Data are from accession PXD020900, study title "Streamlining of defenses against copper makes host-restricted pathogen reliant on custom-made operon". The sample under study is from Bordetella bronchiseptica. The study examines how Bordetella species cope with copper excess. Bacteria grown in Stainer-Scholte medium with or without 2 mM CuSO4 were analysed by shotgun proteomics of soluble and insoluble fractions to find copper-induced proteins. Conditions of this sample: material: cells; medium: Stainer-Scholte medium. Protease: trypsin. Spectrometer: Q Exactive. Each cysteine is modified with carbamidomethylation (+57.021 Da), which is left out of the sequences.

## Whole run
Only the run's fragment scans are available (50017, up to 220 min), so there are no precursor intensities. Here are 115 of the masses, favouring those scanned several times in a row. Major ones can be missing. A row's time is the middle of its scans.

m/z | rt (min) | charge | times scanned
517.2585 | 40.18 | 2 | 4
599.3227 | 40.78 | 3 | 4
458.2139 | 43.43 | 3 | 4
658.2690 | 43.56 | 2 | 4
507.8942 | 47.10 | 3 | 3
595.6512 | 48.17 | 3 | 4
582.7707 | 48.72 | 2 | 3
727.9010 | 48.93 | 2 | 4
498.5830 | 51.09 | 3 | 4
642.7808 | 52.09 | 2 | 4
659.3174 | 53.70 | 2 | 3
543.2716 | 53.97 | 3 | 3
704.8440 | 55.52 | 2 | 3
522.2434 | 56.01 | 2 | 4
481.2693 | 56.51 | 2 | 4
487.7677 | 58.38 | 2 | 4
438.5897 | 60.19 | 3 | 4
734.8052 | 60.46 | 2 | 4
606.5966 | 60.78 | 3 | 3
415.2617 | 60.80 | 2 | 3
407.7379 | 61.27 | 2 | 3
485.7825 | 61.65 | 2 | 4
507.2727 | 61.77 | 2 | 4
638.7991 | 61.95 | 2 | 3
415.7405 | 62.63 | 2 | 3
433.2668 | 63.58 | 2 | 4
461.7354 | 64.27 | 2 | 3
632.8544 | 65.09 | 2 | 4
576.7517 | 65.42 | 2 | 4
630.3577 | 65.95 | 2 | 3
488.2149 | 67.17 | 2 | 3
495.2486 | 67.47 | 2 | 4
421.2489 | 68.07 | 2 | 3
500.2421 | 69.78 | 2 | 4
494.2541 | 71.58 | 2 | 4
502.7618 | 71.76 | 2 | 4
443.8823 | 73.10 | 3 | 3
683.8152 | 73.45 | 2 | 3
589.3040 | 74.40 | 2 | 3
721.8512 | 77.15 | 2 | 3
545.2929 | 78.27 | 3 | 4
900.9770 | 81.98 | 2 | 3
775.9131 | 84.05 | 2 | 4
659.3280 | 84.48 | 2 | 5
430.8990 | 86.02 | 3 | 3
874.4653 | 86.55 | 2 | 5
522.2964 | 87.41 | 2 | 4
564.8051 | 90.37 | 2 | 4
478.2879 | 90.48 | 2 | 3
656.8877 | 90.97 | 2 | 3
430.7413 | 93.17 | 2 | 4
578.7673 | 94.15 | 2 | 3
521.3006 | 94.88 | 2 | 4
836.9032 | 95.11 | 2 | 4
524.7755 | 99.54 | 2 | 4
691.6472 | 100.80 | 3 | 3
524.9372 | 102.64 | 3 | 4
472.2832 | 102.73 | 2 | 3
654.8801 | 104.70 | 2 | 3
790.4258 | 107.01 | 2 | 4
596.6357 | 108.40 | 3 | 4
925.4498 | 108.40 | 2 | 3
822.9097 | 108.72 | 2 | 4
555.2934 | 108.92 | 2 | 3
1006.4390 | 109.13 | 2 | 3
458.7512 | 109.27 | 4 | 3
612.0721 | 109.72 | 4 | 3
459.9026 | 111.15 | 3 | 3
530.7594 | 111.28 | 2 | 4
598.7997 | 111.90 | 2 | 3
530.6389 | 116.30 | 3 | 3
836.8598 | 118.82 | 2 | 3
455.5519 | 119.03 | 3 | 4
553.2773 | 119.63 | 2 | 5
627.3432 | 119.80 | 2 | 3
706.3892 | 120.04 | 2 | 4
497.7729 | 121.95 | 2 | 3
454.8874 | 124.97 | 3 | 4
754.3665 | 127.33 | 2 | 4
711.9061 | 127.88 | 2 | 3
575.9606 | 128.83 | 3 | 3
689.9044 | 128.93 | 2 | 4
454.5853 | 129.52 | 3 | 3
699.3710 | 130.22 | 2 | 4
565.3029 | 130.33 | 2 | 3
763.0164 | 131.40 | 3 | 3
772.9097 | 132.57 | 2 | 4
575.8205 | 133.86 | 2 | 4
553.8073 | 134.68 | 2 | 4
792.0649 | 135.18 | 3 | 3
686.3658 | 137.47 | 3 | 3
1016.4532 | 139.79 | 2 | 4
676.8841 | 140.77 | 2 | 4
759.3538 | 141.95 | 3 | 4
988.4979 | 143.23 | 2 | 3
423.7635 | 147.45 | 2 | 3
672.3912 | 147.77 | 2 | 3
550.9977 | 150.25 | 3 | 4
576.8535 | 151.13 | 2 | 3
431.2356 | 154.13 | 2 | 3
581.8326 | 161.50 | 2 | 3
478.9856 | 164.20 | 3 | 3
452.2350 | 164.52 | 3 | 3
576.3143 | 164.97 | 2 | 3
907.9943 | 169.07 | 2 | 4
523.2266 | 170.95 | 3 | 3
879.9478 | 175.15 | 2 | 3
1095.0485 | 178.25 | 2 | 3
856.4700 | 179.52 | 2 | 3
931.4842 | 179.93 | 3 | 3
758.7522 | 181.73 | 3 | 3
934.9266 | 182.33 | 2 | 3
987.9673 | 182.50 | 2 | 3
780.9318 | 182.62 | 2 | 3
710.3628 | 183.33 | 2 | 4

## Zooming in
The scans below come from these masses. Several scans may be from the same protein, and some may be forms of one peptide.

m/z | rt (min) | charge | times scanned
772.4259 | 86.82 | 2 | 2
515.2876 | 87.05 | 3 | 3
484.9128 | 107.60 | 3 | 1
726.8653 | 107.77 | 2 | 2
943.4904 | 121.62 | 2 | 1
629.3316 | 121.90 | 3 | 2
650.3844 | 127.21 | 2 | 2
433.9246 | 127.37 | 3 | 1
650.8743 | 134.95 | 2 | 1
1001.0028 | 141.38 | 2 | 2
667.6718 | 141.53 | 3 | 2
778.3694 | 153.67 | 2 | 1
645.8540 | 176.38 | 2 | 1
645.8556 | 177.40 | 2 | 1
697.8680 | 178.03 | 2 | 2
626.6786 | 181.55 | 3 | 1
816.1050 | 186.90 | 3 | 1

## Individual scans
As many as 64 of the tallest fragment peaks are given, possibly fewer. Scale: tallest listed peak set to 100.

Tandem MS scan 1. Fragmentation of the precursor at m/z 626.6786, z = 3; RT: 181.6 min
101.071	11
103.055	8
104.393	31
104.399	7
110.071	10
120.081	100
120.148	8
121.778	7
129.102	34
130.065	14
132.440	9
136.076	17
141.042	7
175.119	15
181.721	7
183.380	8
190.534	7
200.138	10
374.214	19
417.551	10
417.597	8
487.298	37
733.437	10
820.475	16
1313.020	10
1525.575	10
Possible peptides: {"IKAQGVAQDFSFVLAQR": "90%"}
Protein: Aminotransferase (L490_2057, A0ABR4R9V7)
Annotation: 120.081 = imm. F | 487.298 = y4 | 374.214 = y3 | 820.475 = y7 | 175.119 = y1 | 101.071 = imm. Q | 733.437 = y6 | 200.138 = internal KA

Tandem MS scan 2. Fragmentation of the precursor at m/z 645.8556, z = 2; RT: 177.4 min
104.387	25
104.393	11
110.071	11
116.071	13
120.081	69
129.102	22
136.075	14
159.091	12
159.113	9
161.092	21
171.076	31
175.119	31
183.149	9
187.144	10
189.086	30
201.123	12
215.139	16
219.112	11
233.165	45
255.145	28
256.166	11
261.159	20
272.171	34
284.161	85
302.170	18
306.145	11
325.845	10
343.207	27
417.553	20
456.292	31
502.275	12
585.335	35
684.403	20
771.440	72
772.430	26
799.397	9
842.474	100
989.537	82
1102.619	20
Possible peptides: {"STLFASVELAPR": "99%"}
Protein: Aminotransferase (L490_2057, A0ABR4R9V7)
Annotation: 842.474 = y8 | 284.161 = b3-H2O | 989.537 = y9 | 771.440 = y7 | 120.081 = imm. F | 233.165 = internal LF-CO | 585.335 = y5 | 272.171 = y2 | 175.119 = y1 | 171.076 = b2-H2O | 456.292 = y4 | 189.086 = b2 | 255.145 = y2-NH3 | 343.207 = y3 | 161.092 = a2 | 261.159 = internal LF | 1102.619 = y10 | 684.403 = y6 | 302.170 = b3 | 215.139 = internal TL | 306.145 = internal FAS | 219.112 = internal FA | 187.144 = internal TL-CO

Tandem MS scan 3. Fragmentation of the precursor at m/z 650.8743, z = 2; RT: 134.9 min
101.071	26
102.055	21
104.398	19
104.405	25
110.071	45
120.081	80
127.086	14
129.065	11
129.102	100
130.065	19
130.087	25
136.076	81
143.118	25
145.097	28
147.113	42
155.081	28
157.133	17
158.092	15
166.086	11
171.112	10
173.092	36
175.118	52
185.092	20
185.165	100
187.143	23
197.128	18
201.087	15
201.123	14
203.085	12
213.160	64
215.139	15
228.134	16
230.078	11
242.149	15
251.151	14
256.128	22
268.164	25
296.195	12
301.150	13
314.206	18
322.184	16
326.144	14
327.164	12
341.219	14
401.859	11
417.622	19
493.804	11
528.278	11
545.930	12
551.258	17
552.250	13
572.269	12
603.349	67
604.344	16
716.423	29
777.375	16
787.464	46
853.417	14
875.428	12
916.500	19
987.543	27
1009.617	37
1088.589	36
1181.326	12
Possible peptides: {"VLTAQ[Deamidated]ALGGTGALK": "99%"}
Protein: Aminotransferase (L490_2057, A0ABR4R9V7)
Annotation: 129.102 = y1-H2O | 185.165 = a2 | 603.349 = y7 | 213.160 = b2 | 787.464 = y9 | 147.113 = y1 | 1088.589 = y12 | 716.423 = y8 | 987.543 = y11 | 130.087 = y1-NH3 | 916.500 = y10 | 314.206 = b3 | 228.134 = internal LGG | 242.149 = internal ALG | 296.195 = b3-H2O

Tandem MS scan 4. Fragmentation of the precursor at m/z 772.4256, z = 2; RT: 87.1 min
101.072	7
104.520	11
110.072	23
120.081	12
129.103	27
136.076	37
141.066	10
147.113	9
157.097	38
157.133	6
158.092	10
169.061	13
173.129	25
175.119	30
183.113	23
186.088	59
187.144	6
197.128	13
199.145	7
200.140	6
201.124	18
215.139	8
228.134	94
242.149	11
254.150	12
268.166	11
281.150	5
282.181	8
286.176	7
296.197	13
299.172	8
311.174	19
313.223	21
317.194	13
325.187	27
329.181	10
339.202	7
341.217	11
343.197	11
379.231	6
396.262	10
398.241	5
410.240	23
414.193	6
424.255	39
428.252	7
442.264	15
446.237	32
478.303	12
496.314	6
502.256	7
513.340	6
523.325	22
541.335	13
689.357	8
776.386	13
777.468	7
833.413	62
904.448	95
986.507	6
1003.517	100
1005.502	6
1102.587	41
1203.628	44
Possible peptides: {"VGALTVVAGSKDEAAR": "99%"}
Protein: Aminotransferase (L490_2057, A0ABR4R9V7)
Annotation: 1003.517 = y10 | 904.448 = y9 | 228.134 = b3 | 833.413 = y8 | 1203.628 = y12 | 1102.587 = y11 | 424.255 = b5-H2O | 157.097 = b2 | 446.237 = y4 | 175.119 = y1 | 129.103 = a2 | 173.129 = internal TV-CO | 183.113 = internal TV-H2O | 523.325 = b6-H2O | 313.223 = a4 | 201.124 = internal TV | 442.264 = b5 | 776.386 = y7 | 317.194 = y3 | 541.335 = b6 | 197.128 = internal LT-H2O | 268.166 = internal ALT-H2O | 242.149 = internal GAL | 343.197 = internal GALT | 341.217 = b4 | 158.092 = y1-NH3 | 215.139 = internal LT | 689.357 = y6 | 199.145 = internal VV | 286.176 = internal ALT | 513.340 = a6 | 200.140 = a3 | 187.144 = internal LT-CO

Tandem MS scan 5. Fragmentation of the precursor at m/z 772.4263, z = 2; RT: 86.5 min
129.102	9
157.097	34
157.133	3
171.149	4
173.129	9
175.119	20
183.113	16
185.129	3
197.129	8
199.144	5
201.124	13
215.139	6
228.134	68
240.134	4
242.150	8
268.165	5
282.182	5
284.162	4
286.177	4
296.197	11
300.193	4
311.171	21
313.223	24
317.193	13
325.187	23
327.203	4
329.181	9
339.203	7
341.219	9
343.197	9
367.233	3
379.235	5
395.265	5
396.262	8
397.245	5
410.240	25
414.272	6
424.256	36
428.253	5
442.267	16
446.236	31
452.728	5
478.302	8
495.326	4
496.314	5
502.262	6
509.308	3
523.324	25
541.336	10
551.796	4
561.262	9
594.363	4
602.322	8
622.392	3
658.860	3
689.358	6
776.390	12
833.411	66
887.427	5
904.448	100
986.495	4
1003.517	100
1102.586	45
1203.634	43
Same precursor as scan 4. Shared peaks include scan 4's y4, y6, y7, y8, y9, y10, y11 and y12.
Possible peptides: {"VGALTVVAGSKDEAAR": "99%"}
Protein: Aminotransferase (L490_2057, A0ABR4R9V7)
Annotation: 1003.517 = y10 | 904.448 = y9 | 228.134 = b3 | 833.411 = y8 | 1102.586 = y11 | 1203.634 = y12 | 424.256 = b5-H2O | 157.097 = b2 | 446.236 = y4 | 523.324 = b6-H2O | 313.223 = a4 | 175.119 = y1 | 442.267 = b5 | 183.113 = internal TV-H2O | 317.193 = y3 | 201.124 = internal TV | 776.390 = y7 | 541.336 = b6 | 173.129 = internal TV-CO | 341.219 = b4 | 129.102 = a2 | 561.262 = y5 | 343.197 = internal GALT | 242.150 = internal GAL | 197.129 = internal LT-H2O | 602.322 = y12++ | 215.139 = internal LT | 502.262 = y10++ | 689.358 = y6 | 414.272 = a5 | 282.182 = internal TVV-H2O | 268.165 = internal ALT-H2O | 199.144 = internal VV | 887.427 = y9-NH3 | 452.728 = y9++ | 551.796 = y11++ | 327.203 = internal VVAG | 300.193 = internal TVV | 286.177 = internal ALT | 986.495 = y10-NH3 | 171.149 = internal VV-CO | 622.392 = b7-H2O | 658.860 = y13++ | 185.129 = internal AL | 157.133 = internal AL-CO

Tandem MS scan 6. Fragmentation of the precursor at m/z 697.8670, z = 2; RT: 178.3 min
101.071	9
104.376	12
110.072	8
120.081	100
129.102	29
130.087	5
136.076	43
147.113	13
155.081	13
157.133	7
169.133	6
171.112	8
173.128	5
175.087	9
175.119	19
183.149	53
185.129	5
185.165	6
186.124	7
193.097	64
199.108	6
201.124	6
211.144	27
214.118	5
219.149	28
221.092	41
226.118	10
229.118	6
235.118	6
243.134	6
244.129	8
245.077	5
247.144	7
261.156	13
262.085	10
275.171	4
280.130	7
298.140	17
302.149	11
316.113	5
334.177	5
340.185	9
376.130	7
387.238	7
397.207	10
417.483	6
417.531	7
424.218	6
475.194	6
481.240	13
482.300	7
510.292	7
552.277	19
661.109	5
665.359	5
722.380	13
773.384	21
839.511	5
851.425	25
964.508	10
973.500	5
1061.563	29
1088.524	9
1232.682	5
Possible peptides: {"GYLPIEGIAGYNK": "99%"}
Protein: Aminotransferase (L490_2057, A0ABR4R9V7)
Annotation: 193.097 = a2 | 136.076 = imm. Y | 221.092 = b2 | 129.102 = y1-H2O | 1061.563 = y10 | 851.425 = y8 | 552.277 = y5 | 481.240 = y4 | 147.113 = y1 | 722.380 = y7 | 261.156 = y2 | 964.508 = y9 | 397.207 = internal PIEG | 340.185 = internal PIE | 244.129 = y2-NH3 | 510.292 = internal PIEGI | 424.218 = y3 | 130.087 = y1-NH3 | 334.177 = b3 | 665.359 = y6

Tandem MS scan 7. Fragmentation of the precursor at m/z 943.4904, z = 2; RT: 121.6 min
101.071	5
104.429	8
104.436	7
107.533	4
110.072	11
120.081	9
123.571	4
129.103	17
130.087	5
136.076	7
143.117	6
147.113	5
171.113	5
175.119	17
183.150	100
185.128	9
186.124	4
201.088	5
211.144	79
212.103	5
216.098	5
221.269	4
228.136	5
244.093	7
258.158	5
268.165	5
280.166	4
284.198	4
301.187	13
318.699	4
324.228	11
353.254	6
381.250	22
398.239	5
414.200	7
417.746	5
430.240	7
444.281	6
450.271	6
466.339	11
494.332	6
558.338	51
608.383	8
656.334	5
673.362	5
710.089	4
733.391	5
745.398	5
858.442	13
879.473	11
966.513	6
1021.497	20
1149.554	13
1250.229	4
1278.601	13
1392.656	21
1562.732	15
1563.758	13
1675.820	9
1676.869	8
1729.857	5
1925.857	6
Possible peptides: {"PILGLNEQYNADTRPGK": "99%"}
Protein: Aminotransferase (L490_2057, A0ABR4R9V7)
Annotation: 183.150 = a2 | 211.144 = b2 | 558.338 = y5 | 381.250 = b4 | 1392.656 = y12 | 1021.497 = y9 | 129.103 = y1-H2O | 1562.732 = y14 | 858.442 = y8 | 1149.554 = y10 | 301.187 = y3 | 1278.601 = y11 | 466.339 = a5 | 324.228 = b3 | 1675.820 = y15 | 608.383 = b6 | 414.200 = internal GLNE | 244.093 = internal NE | 136.076 = imm. Y | 353.254 = a4 | 494.332 = b5 | 143.117 = internal LG-CO | 258.158 = internal TR | 673.362 = y6 | 147.113 = y1 | 171.113 = internal LG | 656.334 = y6-NH3 | 130.087 = y1-NH3 | 398.239 = internal LGLN | 101.071 = imm. Q | 216.098 = internal NE-CO | 228.136 = internal LN | 284.198 = internal ILG | 186.124 = y2-H2O

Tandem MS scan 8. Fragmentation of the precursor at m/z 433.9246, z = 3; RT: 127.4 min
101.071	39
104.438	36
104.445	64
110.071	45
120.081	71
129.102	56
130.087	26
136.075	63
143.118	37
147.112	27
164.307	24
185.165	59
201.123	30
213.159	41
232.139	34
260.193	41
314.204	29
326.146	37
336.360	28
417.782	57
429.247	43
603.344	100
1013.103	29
Compared with scan 3, the neutral mass is about 0.98 Da lighter. Shared peaks include that scan's b2, b3, y1 and y7.
Possible peptides: {"VLTAQALGGTGALK": "90%"}
Protein: Aminotransferase (L490_2057, A0ABR4R9V7)
Annotation: 603.344 = y7 | 185.165 = a2 | 129.102 = y1-H2O | 213.159 = b2 | 260.193 = y2 | 101.071 = imm. Q | 314.204 = b3 | 147.112 = y1 | 130.087 = y1-NH3

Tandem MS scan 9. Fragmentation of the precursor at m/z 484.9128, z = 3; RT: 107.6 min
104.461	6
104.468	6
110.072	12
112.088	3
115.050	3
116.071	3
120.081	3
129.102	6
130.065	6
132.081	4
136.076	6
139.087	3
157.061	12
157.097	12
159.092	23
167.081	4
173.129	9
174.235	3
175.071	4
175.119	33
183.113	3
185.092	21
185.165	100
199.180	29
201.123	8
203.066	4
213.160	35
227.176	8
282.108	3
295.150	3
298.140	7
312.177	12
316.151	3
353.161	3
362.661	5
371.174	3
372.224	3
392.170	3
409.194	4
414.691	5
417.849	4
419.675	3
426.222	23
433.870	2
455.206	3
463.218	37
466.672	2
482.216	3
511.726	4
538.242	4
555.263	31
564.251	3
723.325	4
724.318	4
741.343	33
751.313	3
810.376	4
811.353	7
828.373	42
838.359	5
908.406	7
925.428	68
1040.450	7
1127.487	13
Possible peptides: {"VLISDPSWENHR": "99%"}
Protein: Aminotransferase (L490_2057, A0ABR4R9V7)
Annotation: 185.165 = a2 | 925.428 = y7 | 828.373 = y6 | 463.218 = y7++ | 213.160 = b2 | 741.343 = y5 | 175.119 = y1 | 555.263 = y4 | 199.180 = internal LI-CO | 426.222 = y3 | 159.092 = imm. W | 185.092 = internal PS | 1127.487 = y9 | 157.097 = internal PS-CO | 312.177 = y2 | 110.072 = imm. H | 173.129 = internal IS-CO | 201.123 = internal IS | 227.176 = internal LI | 908.406 = y7-NH3 | 811.353 = y6-NH3 | 298.140 = internal ISD-H2O | 1040.450 = y8 | 362.661 = y5-NH3++ | 414.691 = y6++ | 175.071 = internal SD-CO | 409.194 = y3-NH3 | 203.066 = internal SD | 167.081 = internal PS-H2O | 724.318 = y5-NH3 | 538.242 = y4-NH3 | 511.726 = y8-H2O++ | 183.113 = internal IS-H2O | 316.151 = internal ISD | 751.313 = internal PSWENH | 564.251 = y9++ | 371.174 = y5++ | 295.150 = y2-NH3 | 112.088 = imm. R-NH3

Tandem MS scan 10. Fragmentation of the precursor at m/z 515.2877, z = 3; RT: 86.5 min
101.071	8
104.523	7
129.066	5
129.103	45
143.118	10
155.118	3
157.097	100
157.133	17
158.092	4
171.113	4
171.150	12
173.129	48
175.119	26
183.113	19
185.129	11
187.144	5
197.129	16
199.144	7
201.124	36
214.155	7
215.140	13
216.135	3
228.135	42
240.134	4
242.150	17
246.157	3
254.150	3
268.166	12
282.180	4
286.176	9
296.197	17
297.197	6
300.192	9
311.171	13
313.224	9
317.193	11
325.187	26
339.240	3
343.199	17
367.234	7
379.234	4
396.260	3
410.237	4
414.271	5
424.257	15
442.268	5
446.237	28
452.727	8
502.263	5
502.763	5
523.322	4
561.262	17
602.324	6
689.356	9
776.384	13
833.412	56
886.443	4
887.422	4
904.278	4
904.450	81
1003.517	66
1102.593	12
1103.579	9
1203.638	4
The same neutral mass as scan 5, in a different charge state and at about the same time. Shared peaks include scan 5's y8, y9, y9++, y10, y10++, y11, y12 and y12++.
Possible peptides: {"VGALTVVAGSKDEAAR": "99%"}
Protein: Aminotransferase (L490_2057, A0ABR4R9V7)
Annotation: 157.097 = b2 | 904.450 = y9 | 1003.517 = y10 | 833.412 = y8 | 173.129 = internal TV-CO | 129.103 = a2 | 228.135 = b3 | 201.124 = internal TV | 446.237 = y4 | 175.119 = y1 | 183.113 = internal TV-H2O | 561.262 = y5 | 157.133 = internal AL-CO | 242.150 = internal GAL | 343.199 = internal GALT | 197.129 = internal LT-H2O | 424.257 = b5-H2O | 215.140 = internal LT | 776.384 = y7 | 1102.593 = y11 | 171.150 = internal VV-CO | 268.166 = internal ALT-H2O | 317.193 = y3 | 185.129 = internal AL | 143.118 = internal VA-CO | 286.176 = internal ALT | 300.192 = internal TVV | 689.356 = y6 | 101.071 = internal GA-CO | 452.727 = y9++ | 199.144 = internal VV | 602.324 = y12++ | 442.268 = b5 | 129.066 = internal GA | 187.144 = internal LT-CO | 502.763 = y10++ isotope | 414.271 = a5 | 502.263 = y10++ | 1203.638 = y12 | 523.322 = b6-H2O | 887.422 = y9-NH3 | 886.443 = y9-H2O | 171.113 = internal VA | 158.092 = y1-NH3 | 282.180 = internal TVV-H2O | 246.157 = y2 | 216.135 = internal SK

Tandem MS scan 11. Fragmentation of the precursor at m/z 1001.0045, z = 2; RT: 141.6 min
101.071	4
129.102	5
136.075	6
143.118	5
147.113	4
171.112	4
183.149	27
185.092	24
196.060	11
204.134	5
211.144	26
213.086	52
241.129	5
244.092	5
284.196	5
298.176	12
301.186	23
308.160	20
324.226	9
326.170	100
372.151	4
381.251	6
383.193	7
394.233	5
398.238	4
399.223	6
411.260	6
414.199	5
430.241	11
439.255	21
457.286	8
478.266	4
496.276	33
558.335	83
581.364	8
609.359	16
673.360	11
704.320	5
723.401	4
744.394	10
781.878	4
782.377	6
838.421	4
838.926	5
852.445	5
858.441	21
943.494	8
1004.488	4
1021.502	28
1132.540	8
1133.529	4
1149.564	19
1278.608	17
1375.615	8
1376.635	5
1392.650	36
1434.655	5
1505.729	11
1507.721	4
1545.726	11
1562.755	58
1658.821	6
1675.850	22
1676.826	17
Compared with scan 7, this peptide measures about 115.03 Da heavier. Recurring here: scan 7's y6, y8, y9, y10, y11, y12, y14 and y15. Shifted by that mass: scan 7's b2 to 326.170 (b3 here), b3 to 439.255 (b4 here), b4 to 496.276 (b5 here), b5 to 609.359 (b6 here), b6 to 723.401 (b7 here).
Possible peptides: {"DPILGLNEQYNADTRPGK": "99%"}
Protein: Aminotransferase (L490_2057, A0ABR4R9V7)
Annotation: 326.170 = b3 | 558.335 = y5 | 1562.755 = y14 | 213.086 = b2 | 1392.650 = y12 | 496.276 = b5 | 1021.502 = y9 | 183.149 = internal PI-CO | 211.144 = internal PI | 185.092 = a2 | 301.186 = y3 | 1675.850 = y15 | 439.255 = b4 | 858.441 = y8 | 308.160 = b3-H2O | 1149.564 = y10 | 1278.608 = y11 | 609.359 = b6 | 298.176 = a3 | 673.360 = y6 | 1545.726 = y14-NH3 | 1505.729 = y13 | 744.394 = y7 | 324.226 = internal PIL | 581.364 = a6 | 1375.615 = y12-NH3 | 1132.540 = y10-NH3 | 943.494 = y17++ | 457.286 = y4 | 1658.821 = y15-NH3 | 136.075 = imm. Y | 782.377 = y14++ isotope | 381.251 = internal PILG | 411.260 = a4 | 204.134 = y2 | 284.196 = internal ILG | 838.926 = y15++ isotope | 244.092 = internal NE | 129.102 = y1-H2O | 143.118 = internal LG-CO | 852.445 = b8 | 414.199 = internal GLNE | 478.266 = b5-H2O | 171.112 = internal LG | 838.421 = y15++ | 398.238 = internal LGLN | 723.401 = b7 | 1004.488 = y9-NH3 | 147.113 = y1 | 101.071 = imm. Q | 781.878 = y14++ | 372.151 = internal NEQ

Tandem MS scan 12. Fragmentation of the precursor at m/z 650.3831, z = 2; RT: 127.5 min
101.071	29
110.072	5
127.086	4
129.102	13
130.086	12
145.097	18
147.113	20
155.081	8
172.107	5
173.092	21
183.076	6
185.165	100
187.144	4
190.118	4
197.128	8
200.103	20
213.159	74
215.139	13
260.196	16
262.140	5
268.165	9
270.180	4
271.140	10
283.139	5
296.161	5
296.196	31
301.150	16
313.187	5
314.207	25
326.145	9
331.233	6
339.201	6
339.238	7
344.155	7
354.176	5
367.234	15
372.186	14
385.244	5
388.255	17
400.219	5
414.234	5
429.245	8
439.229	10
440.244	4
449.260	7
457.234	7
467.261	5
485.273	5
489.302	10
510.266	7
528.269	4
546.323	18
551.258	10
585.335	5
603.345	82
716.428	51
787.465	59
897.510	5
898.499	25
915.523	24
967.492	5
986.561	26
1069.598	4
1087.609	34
The same neutral mass as scan 8, at another charge and at about the same time. The peaks in common include that scan's b2, b3, y1, y2 and y7.
Possible peptides: {"VLTAQALGGTGALK": "99%"}
Protein: Aminotransferase (L490_2057, A0ABR4R9V7)
Annotation: 185.165 = a2 | 603.345 = y7 | 213.159 = b2 | 787.465 = y9 | 716.428 = y8 | 1087.609 = y12 | 296.196 = b3-H2O | 101.071 = imm. Q | 986.561 = y11 | 314.207 = b3 | 898.499 = y10-NH3 | 915.523 = y10 | 173.092 = internal TA | 147.113 = y1 | 200.103 = internal AQ | 546.323 = y6 | 145.097 = internal TA-CO | 388.255 = y4 | 301.150 = internal TAQ | 260.196 = y2 | 367.234 = b4-H2O | 372.186 = internal TAQA | 129.102 = y1-H2O | 215.139 = internal LT | 130.086 = y1-NH3 | 489.302 = y5 | 271.140 = internal AQA | 197.128 = internal LT-H2O | 155.081 = internal TA-H2O | 449.260 = y10-H2O++ | 331.233 = y3 | 897.510 = y10-H2O | 485.273 = y11-NH3++ | 283.139 = internal TAQ-H2O | 585.335 = y7-H2O | 414.234 = internal LTAQ | 313.187 = internal QAL | 385.244 = b4 | 172.107 = internal AQ-CO | 1069.598 = y12-H2O | 187.144 = internal LT-CO

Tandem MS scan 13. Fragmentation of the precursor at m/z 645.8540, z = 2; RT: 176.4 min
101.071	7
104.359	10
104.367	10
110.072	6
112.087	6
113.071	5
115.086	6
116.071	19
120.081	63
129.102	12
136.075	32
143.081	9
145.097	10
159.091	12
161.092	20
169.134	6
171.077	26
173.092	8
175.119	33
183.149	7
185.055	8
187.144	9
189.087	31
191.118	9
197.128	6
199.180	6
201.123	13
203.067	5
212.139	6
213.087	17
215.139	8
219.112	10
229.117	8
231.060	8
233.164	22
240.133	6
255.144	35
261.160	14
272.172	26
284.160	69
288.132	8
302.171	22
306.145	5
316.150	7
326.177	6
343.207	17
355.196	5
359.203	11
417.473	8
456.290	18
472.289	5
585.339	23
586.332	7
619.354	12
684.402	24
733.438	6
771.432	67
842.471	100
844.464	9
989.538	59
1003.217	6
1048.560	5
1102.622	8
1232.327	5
The same precursor as scan 2. The peaks in common include that scan's y3, y4, y5, y6, y7, y8, y9 and y10.
Possible peptides: {"STLFASVELAPR": "99%"}
Protein: Aminotransferase (L490_2057, A0ABR4R9V7)
Annotation: 842.471 = y8 | 284.160 = b3-H2O | 771.432 = y7 | 120.081 = imm. F | 989.538 = y9 | 255.144 = y2-NH3 | 175.119 = y1 | 189.087 = b2 | 272.172 = y2 | 171.077 = b2-H2O | 684.402 = y6 | 585.339 = y5 | 233.164 = internal LF-CO | 302.171 = b3 | 161.092 = a2 | 456.290 = y4 | 343.207 = y3 | 261.160 = internal LF | 201.123 = internal VE-CO | 219.112 = internal FA | 187.144 = internal TL-CO | 191.118 = internal FA-CO | 229.117 = internal VE | 288.132 = internal FAS-H2O | 215.139 = internal TL | 1102.622 = y10 | 316.150 = internal SVE | 326.177 = y3-NH3 | 112.087 = imm. R-NH3 | 197.128 = internal TL-H2O | 306.145 = internal FAS

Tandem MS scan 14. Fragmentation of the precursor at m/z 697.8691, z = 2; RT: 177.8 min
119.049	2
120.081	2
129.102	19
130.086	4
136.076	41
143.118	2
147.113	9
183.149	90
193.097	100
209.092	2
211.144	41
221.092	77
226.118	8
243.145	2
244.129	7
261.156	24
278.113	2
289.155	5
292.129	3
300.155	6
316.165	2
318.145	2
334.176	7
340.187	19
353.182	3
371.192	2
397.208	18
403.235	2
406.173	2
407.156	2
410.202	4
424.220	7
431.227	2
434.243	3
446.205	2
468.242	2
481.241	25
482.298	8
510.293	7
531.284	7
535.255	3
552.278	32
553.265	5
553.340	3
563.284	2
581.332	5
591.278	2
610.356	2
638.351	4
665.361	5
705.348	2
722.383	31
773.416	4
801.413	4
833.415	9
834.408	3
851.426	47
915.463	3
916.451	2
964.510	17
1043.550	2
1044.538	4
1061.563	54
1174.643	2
The same precursor as scan 6. The peaks in common include that scan's y3, y4, y5, y6, y7, y8, y9 and y10.
Possible peptides: {"GYLPIEGIAGYNK": "99%"}
Protein: Aminotransferase (L490_2057, A0ABR4R9V7)
Annotation: 193.097 = a2 | 183.149 = internal LP-CO | 221.092 = b2 | 1061.563 = y10 | 851.426 = y8 | 211.144 = internal LP | 136.076 = imm. Y | 552.278 = y5 | 722.383 = y7 | 481.241 = y4 | 261.156 = y2 | 129.102 = y1-H2O | 340.187 = internal PIE | 397.208 = internal PIEG | 964.510 = y9 | 833.415 = y8-H2O | 147.113 = y1 | 531.284 = y10++ | 510.293 = internal PIEGI | 424.220 = y3 | 244.129 = y2-NH3 | 334.176 = b3 | 300.155 = internal IEG | 665.361 = y6 | 581.332 = internal PIEGIA | 1044.538 = y10-NH3 | 130.086 = y1-NH3 | 353.182 = y7-NH3++ | 292.129 = internal AGY | 535.255 = y5-NH3 | 1043.550 = y10-H2O | 406.173 = internal AGYN | 431.227 = b4 | 243.145 = y2-H2O | 316.165 = b3-H2O | 1174.643 = y11 | 371.192 = internal EGIA | 403.235 = a4 | 278.113 = internal YN

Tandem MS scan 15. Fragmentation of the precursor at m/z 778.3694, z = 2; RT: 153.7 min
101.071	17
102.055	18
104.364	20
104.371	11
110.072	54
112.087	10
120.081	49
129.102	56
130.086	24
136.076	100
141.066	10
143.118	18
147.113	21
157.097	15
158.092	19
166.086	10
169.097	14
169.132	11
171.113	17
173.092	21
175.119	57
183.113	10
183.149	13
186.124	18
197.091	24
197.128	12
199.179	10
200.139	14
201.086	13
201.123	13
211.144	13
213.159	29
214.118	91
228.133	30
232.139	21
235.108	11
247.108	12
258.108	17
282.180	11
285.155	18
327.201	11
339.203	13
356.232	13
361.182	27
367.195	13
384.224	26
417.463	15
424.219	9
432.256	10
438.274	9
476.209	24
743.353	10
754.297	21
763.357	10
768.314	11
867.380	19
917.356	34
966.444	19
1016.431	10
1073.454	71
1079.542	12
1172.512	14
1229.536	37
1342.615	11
Possible peptides: {"VNLGVGVYYDDEGR": "99%"}
Protein: Aminotransferase (L490_2057, A0ABR4R9V7)
Annotation: 136.076 = imm. Y | 214.118 = b2 | 1073.454 = y9 | 175.119 = y1 | 129.102 = internal GV-CO | 1229.536 = y11 | 917.356 = y7 | 228.133 = internal NL | 361.182 = y3 | 384.224 = b4 | 197.091 = b2-NH3 | 476.209 = y4 | 232.139 = y2 | 754.297 = y6 | 158.092 = y1-NH3 | 285.155 = internal NLG | 186.124 = a2 | 143.118 = internal LG-CO | 102.055 = imm. E | 171.113 = internal LG | 157.097 = internal GV | 1172.512 = y10 | 200.139 = internal NL-CO | 367.195 = b4-NH3 | 1342.615 = y12 | 327.201 = b3 | 1016.431 = y8 | 112.087 = imm. R-NH3

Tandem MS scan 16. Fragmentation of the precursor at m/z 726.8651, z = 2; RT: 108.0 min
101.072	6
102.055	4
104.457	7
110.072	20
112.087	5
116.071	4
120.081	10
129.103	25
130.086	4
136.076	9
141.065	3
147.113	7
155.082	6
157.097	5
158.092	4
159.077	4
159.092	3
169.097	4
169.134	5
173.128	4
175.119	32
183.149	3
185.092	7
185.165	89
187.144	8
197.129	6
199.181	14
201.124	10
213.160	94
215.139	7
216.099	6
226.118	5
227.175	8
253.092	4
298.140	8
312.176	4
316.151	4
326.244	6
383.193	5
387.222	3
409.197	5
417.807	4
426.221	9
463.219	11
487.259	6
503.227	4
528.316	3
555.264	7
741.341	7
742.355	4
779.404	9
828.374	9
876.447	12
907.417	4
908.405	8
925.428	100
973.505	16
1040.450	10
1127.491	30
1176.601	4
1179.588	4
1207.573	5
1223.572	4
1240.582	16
Same neutral mass as scan 9, in a different charge state and at about the same time. Shared peaks include scan 9's y3, y4, y5, y6, y7, y7++, y8 and y9.
Possible peptides: {"VLISDPSWENHR": "99%"}
Protein: Aminotransferase (L490_2057, A0ABR4R9V7)
Annotation: 925.428 = y7 | 213.160 = b2 | 185.165 = a2 | 175.119 = y1 | 1127.491 = y9 | 110.072 = imm. H | 1240.582 = y10 | 199.181 = internal LI-CO | 463.219 = y7++ | 1040.450 = y8 | 201.124 = internal IS | 828.374 = y6 | 426.221 = y3 | 298.140 = internal ISD-H2O | 908.405 = y7-NH3 | 227.175 = internal LI | 741.341 = y5 | 555.264 = y4 | 185.092 = internal PS | 326.244 = b3 | 157.097 = internal PS-CO | 409.197 = y3-NH3 | 112.087 = imm. R-NH3 | 316.151 = internal ISD | 312.176 = y2 | 907.417 = y7-H2O | 158.092 = y1-NH3 | 102.055 = imm. E | 173.128 = internal IS-CO | 159.092 = imm. W

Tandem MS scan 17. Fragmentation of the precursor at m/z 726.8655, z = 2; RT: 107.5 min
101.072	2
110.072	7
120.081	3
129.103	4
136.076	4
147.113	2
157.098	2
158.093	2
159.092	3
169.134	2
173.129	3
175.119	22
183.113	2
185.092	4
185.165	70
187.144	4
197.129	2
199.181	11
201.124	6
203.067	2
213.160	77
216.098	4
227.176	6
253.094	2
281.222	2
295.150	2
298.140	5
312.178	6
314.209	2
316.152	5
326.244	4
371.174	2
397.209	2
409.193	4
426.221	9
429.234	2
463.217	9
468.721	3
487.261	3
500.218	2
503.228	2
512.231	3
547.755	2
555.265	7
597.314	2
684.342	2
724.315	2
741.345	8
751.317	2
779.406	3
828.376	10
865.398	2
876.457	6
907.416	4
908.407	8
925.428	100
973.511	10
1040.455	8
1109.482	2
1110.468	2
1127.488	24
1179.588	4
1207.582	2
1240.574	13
The same neutral mass as scan 9, in a different charge state and at about the same time. The peaks in common include that scan's y3, y4, y5, y6, y7, y7++, y8 and y9.
Possible peptides: {"VLISDPSWENHR": "99%"}
Protein: Aminotransferase (L490_2057, A0ABR4R9V7)
Annotation: 925.428 = y7 | 213.160 = b2 | 185.165 = a2 | 1127.488 = y9 | 175.119 = y1 | 1240.574 = y10 | 199.181 = internal LI-CO | 828.376 = y6 | 426.221 = y3 | 463.217 = y7++ | 908.407 = y7-NH3 | 1040.455 = y8 | 741.345 = y5 | 555.265 = y4 | 110.072 = imm. H | 227.176 = internal LI | 201.124 = internal IS | 312.178 = y2 | 298.140 = internal ISD-H2O | 316.152 = internal ISD | 185.092 = internal PS | 907.416 = y7-H2O | 326.244 = b3 | 409.193 = y3-NH3 | 173.129 = internal IS-CO | 159.092 = imm. W | 751.317 = internal PSWENH | 1110.468 = y9-NH3 | 429.234 = internal LISD | 158.093 = y1-NH3 | 295.150 = y2-NH3 | 157.098 = internal PS-CO | 500.218 = internal PSWE | 724.315 = y5-NH3 | 183.113 = internal IS-H2O | 203.067 = internal SD | 314.209 = internal LIS | 371.174 = internal PSW | 1109.482 = y9-H2O

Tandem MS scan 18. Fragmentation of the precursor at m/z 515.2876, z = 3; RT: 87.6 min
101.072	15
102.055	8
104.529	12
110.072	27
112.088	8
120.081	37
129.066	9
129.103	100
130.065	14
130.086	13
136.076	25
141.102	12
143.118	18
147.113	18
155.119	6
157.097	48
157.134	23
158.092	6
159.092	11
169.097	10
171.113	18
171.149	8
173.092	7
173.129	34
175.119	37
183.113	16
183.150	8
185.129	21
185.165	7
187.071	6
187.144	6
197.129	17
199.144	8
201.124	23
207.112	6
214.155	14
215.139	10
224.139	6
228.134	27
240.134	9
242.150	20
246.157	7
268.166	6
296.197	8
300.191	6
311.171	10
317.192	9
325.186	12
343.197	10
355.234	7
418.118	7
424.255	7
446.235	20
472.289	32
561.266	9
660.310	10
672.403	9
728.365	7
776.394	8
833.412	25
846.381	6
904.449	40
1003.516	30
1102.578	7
Same precursor as scan 10. The peaks in common include scan 10's y3, y4, y5, y7, y8, y9, y10 and y11.
Possible peptides: {"VGALTVVAGSKDEAAR": "99%"}
Protein: Aminotransferase (L490_2057, A0ABR4R9V7)
Annotation: 129.103 = a2 | 157.097 = b2 | 904.449 = y9 | 175.119 = y1 | 1003.516 = y10 | 228.134 = b3 | 833.412 = y8 | 446.235 = y4 | 242.150 = internal GAL | 343.197 = internal GALT | 317.192 = y3 | 561.266 = y5 | 102.055 = imm. E | 776.394 = y7 | 112.088 = imm. R-NH3 | 246.157 = y2 | 1102.578 = y11 | 424.255 = b5-H2O | 158.092 = y1-NH3 | 300.191 = internal TVV

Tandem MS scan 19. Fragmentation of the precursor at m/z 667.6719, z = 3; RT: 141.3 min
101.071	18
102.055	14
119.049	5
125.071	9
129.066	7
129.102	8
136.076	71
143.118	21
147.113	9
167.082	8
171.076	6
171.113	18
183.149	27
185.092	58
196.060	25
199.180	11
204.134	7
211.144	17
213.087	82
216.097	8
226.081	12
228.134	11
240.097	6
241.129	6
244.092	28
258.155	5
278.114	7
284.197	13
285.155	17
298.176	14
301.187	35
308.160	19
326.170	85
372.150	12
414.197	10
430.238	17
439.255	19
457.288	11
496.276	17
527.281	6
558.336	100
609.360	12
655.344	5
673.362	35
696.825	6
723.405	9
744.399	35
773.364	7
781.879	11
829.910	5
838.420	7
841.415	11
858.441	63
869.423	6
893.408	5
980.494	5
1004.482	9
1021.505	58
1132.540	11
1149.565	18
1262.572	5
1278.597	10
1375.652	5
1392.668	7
The same neutral mass as scan 11, at another charge and at about the same time. Recurring here: scan 11's y6, y7, y8, y9, y10, y11, y14++ and y15++.
Possible peptides: {"DPILGLNEQYNADTRPGK": "99%"}
Protein: Aminotransferase (L490_2057, A0ABR4R9V7)
Annotation: 558.336 = y5 | 326.170 = b3 | 213.087 = b2 | 136.076 = imm. Y | 858.441 = y8 | 185.092 = a2 | 1021.505 = y9 | 744.399 = y7 | 301.187 = y3 | 673.362 = y6 | 244.092 = internal NE | 183.149 = internal PI-CO | 143.118 = internal LG-CO | 439.255 = b4 | 308.160 = b3-H2O | 171.113 = internal LG | 101.071 = imm. Q | 1149.565 = y10 | 211.144 = internal PI | 496.276 = b5 | 285.155 = internal GLN | 102.055 = imm. E | 298.176 = a3 | 284.197 = internal ILG | 372.150 = internal NEQ | 226.081 = internal NE-H2O | 609.360 = b6 | 841.415 = y8-NH3 | 781.879 = y14++ | 457.288 = y4 | 1132.540 = y10-NH3 | 228.134 = internal LN | 1278.597 = y11 | 414.197 = internal GLNE | 147.113 = y1 | 1004.482 = y9-NH3 | 723.405 = b7 | 216.097 = internal NE-CO | 129.102 = y1-H2O | 773.364 = y14-NH3++ | 278.114 = internal YN | 204.134 = y2 | 838.420 = y15++ | 696.825 = y12++ | 258.155 = internal TR | 829.910 = y15-NH3++

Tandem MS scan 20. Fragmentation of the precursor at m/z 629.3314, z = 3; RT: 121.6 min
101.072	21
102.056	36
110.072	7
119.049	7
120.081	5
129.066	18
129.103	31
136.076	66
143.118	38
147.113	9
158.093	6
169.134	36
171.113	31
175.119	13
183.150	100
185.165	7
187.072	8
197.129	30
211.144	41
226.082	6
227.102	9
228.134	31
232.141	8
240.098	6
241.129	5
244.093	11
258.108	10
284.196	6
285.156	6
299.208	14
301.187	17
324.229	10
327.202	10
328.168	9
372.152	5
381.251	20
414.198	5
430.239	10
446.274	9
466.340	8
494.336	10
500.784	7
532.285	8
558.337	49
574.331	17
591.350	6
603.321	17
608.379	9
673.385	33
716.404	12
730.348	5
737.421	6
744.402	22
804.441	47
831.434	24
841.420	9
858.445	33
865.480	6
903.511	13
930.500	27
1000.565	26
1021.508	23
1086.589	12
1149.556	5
Same neutral mass as scan 7, at another charge and at about the same time. The peaks in common include that scan's b4, b5, b6, y1, y3, y5, y8 and y9.
Possible peptides: {"PILGLNEQYNADTRPGK": "99%"}
Protein: Aminotransferase (L490_2057, A0ABR4R9V7)
Annotation: 183.150 = a2 | 136.076 = imm. Y | 558.337 = y5 | 211.144 = b2 | 102.056 = imm. E | 858.445 = y8 | 129.103 = y1-H2O | 1021.508 = y9 | 744.402 = y7 | 101.072 = imm. Q | 381.251 = b4 | 301.187 = y3 | 494.336 = b5 | 324.229 = b3 | 841.420 = y8-NH3 | 608.379 = b6 | 147.113 = y1 | 466.340 = a5 | 284.196 = internal ILG | 285.156 = internal GLN | 591.350 = b6-NH3 | 737.421 = b7 | 865.480 = b8 | 372.152 = internal NEQ | 414.198 = internal GLNE

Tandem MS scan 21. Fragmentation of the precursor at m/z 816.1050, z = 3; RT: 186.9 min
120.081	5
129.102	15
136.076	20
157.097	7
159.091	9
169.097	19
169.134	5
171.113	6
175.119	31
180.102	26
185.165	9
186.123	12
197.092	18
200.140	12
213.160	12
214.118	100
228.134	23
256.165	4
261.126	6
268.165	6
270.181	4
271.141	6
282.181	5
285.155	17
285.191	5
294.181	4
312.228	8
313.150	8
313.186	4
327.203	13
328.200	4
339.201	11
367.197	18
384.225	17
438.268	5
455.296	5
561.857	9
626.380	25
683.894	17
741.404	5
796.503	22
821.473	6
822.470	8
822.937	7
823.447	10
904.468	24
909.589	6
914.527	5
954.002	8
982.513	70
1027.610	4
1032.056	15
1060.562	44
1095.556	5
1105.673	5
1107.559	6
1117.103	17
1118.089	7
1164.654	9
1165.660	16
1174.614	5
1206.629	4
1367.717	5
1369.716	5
Against scan 15, this peptide measures about 890.57 Da heavier. Shared peaks include that scan's b2, b3, b4 and y1.
Possible peptides: {"VNLGVGVYYDDEGRIPLLQAVR": "99%"}
Protein: Aminotransferase (L490_2057, A0ABR4R9V7)
Annotation: 214.118 = b2 | 982.513 = y17++ | 1060.562 = y19++ | 175.119 = y1 | 626.380 = y11++ | 904.468 = y15++ | 228.134 = internal NL | 796.503 = y7 | 136.076 = imm. Y | 197.092 = b2-NH3 | 367.197 = b4-NH3 | 683.894 = y12++ | 285.155 = internal NLG | 1117.103 = y20++ | 384.225 = b4 | 1032.056 = y18++ | 129.102 = internal GV-CO | 327.203 = b3 | 200.140 = internal NL-CO | 186.123 = a2 | 561.857 = y10++ | 954.002 = y16++ | 822.937 = y14++ | 157.097 = internal GV | 909.589 = y8 | 171.113 = internal LG | 455.296 = y8++ | 741.404 = y13++ | 1105.673 = y10-NH3 | 313.186 = internal LQA | 270.181 = internal LGV | 328.200 = y3-NH3 | 256.165 = internal VGV

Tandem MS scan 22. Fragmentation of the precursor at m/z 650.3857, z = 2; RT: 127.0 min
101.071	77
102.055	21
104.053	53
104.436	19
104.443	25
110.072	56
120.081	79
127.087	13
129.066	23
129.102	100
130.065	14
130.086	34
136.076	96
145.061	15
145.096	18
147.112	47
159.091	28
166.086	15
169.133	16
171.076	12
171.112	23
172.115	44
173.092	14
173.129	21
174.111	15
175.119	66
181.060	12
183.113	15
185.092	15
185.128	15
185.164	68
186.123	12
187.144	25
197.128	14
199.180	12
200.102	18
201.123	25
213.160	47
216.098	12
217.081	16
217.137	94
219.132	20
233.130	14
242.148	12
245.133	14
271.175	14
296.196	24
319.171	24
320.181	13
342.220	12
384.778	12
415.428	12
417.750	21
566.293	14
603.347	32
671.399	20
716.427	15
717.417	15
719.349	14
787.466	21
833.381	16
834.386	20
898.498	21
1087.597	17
Same neutral mass as scan 8, in a different charge state and at about the same time. Shared peaks include scan 8's b2, y1 and y7.
Possible peptides: {"VLTAQALGGTGALK": "90%"}
Protein: Aminotransferase (L490_2057, A0ABR4R9V7)
Annotation: 129.102 = y1-H2O | 101.071 = imm. Q | 185.164 = a2 | 213.160 = b2 | 147.112 = y1 | 130.086 = y1-NH3 | 603.347 = y7 | 296.196 = b3-H2O | 787.466 = y9 | 898.498 = y10-NH3 | 1087.597 = y12 | 716.427 = y8

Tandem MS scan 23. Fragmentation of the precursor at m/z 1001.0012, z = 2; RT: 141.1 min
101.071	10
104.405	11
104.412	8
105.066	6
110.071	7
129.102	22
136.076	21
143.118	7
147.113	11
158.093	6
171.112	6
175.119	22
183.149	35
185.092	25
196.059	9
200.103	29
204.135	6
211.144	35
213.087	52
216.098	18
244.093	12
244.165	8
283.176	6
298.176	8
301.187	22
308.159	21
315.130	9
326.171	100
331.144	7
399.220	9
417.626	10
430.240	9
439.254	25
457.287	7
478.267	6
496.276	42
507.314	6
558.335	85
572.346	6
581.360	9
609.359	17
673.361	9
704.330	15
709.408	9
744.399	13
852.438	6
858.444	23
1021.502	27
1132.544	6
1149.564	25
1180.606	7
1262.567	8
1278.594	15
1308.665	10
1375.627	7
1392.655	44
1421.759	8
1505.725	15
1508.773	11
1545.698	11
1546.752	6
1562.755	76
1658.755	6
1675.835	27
Same neutral mass as scan 19, in a different charge state and at about the same time. The peaks in common include that scan's y4, y5, y6, y7, y8, y9, y10 and y11.
Possible peptides: {"DPILGLNEQYNADTRPGK": "99%"}
Protein: Aminotransferase (L490_2057, A0ABR4R9V7)
Annotation: 326.171 = b3 | 558.335 = y5 | 1562.755 = y14 | 213.087 = b2 | 1392.655 = y12 | 496.276 = b5 | 183.149 = internal PI-CO | 211.144 = internal PI | 1675.835 = y15 | 1021.502 = y9 | 185.092 = a2 | 439.254 = b4 | 1149.564 = y10 | 858.444 = y8 | 301.187 = y3 | 129.102 = y1-H2O | 136.076 = imm. Y | 308.159 = b3-H2O | 216.098 = internal NE-CO | 609.359 = b6 | 1505.725 = y13 | 1278.594 = y11 | 744.399 = y7 | 244.093 = internal NE | 147.113 = y1 | 101.071 = imm. Q | 673.361 = y6 | 298.176 = a3 | 457.287 = y4 | 143.118 = internal LG-CO | 1375.627 = y12-NH3 | 204.135 = y2 | 283.176 = y3-H2O | 171.112 = internal LG | 1132.544 = y10-NH3 | 852.438 = b8 | 478.267 = b5-H2O

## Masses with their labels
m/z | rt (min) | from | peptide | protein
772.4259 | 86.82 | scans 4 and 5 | VGALTVVAGSKDEAAR | Aminotransferase (A0ABR4R9V7)
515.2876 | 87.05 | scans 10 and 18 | VGALTVVAGSKDEAAR | Aminotransferase (A0ABR4R9V7)
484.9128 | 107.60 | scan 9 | VLISDPSWENHR | Aminotransferase (A0ABR4R9V7)
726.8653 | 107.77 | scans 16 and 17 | VLISDPSWENHR | Aminotransferase (A0ABR4R9V7)
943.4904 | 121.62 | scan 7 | PILGLNEQYNADTRPGK | Aminotransferase (A0ABR4R9V7)
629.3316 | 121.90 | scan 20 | PILGLNEQYNADTRPGK | Aminotransferase (A0ABR4R9V7)
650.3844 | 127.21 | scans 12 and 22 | VLTAQALGGTGALK | Aminotransferase (A0ABR4R9V7)
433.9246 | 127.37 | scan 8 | VLTAQALGGTGALK | Aminotransferase (A0ABR4R9V7)
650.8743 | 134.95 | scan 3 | VLTAQ[Deamidated]ALGGTGALK | Aminotransferase (A0ABR4R9V7)
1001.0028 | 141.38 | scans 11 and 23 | DPILGLNEQYNADTRPGK | Aminotransferase (A0ABR4R9V7)
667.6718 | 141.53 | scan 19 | DPILGLNEQYNADTRPGK | Aminotransferase (A0ABR4R9V7)
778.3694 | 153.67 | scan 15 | VNLGVGVYYDDEGR | Aminotransferase (A0ABR4R9V7)
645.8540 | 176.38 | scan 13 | STLFASVELAPR | Aminotransferase (A0ABR4R9V7)
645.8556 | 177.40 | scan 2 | STLFASVELAPR | Aminotransferase (A0ABR4R9V7)
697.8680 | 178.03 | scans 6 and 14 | GYLPIEGIAGYNK | Aminotransferase (A0ABR4R9V7)
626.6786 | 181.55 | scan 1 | IKAQGVAQDFSFVLAQR | Aminotransferase (A0ABR4R9V7)
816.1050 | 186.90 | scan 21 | VNLGVGVYYDDEGRIPLLQAVR | Aminotransferase (A0ABR4R9V7)

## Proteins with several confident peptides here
- Scans 1, 2, 3, 4, 5, 6, 7, 8, 9, 10, 11, 12, 13, 14, 15, 16, 17, 18, 19, 20, 21, 22 and 23: 10 peptides of Aminotransferase (L490_2057, A0ABR4R9V7). These scans cover residues 2-53, 67-79, 98-111, 126-137, 258-273 and 332-348 of its 400 residues.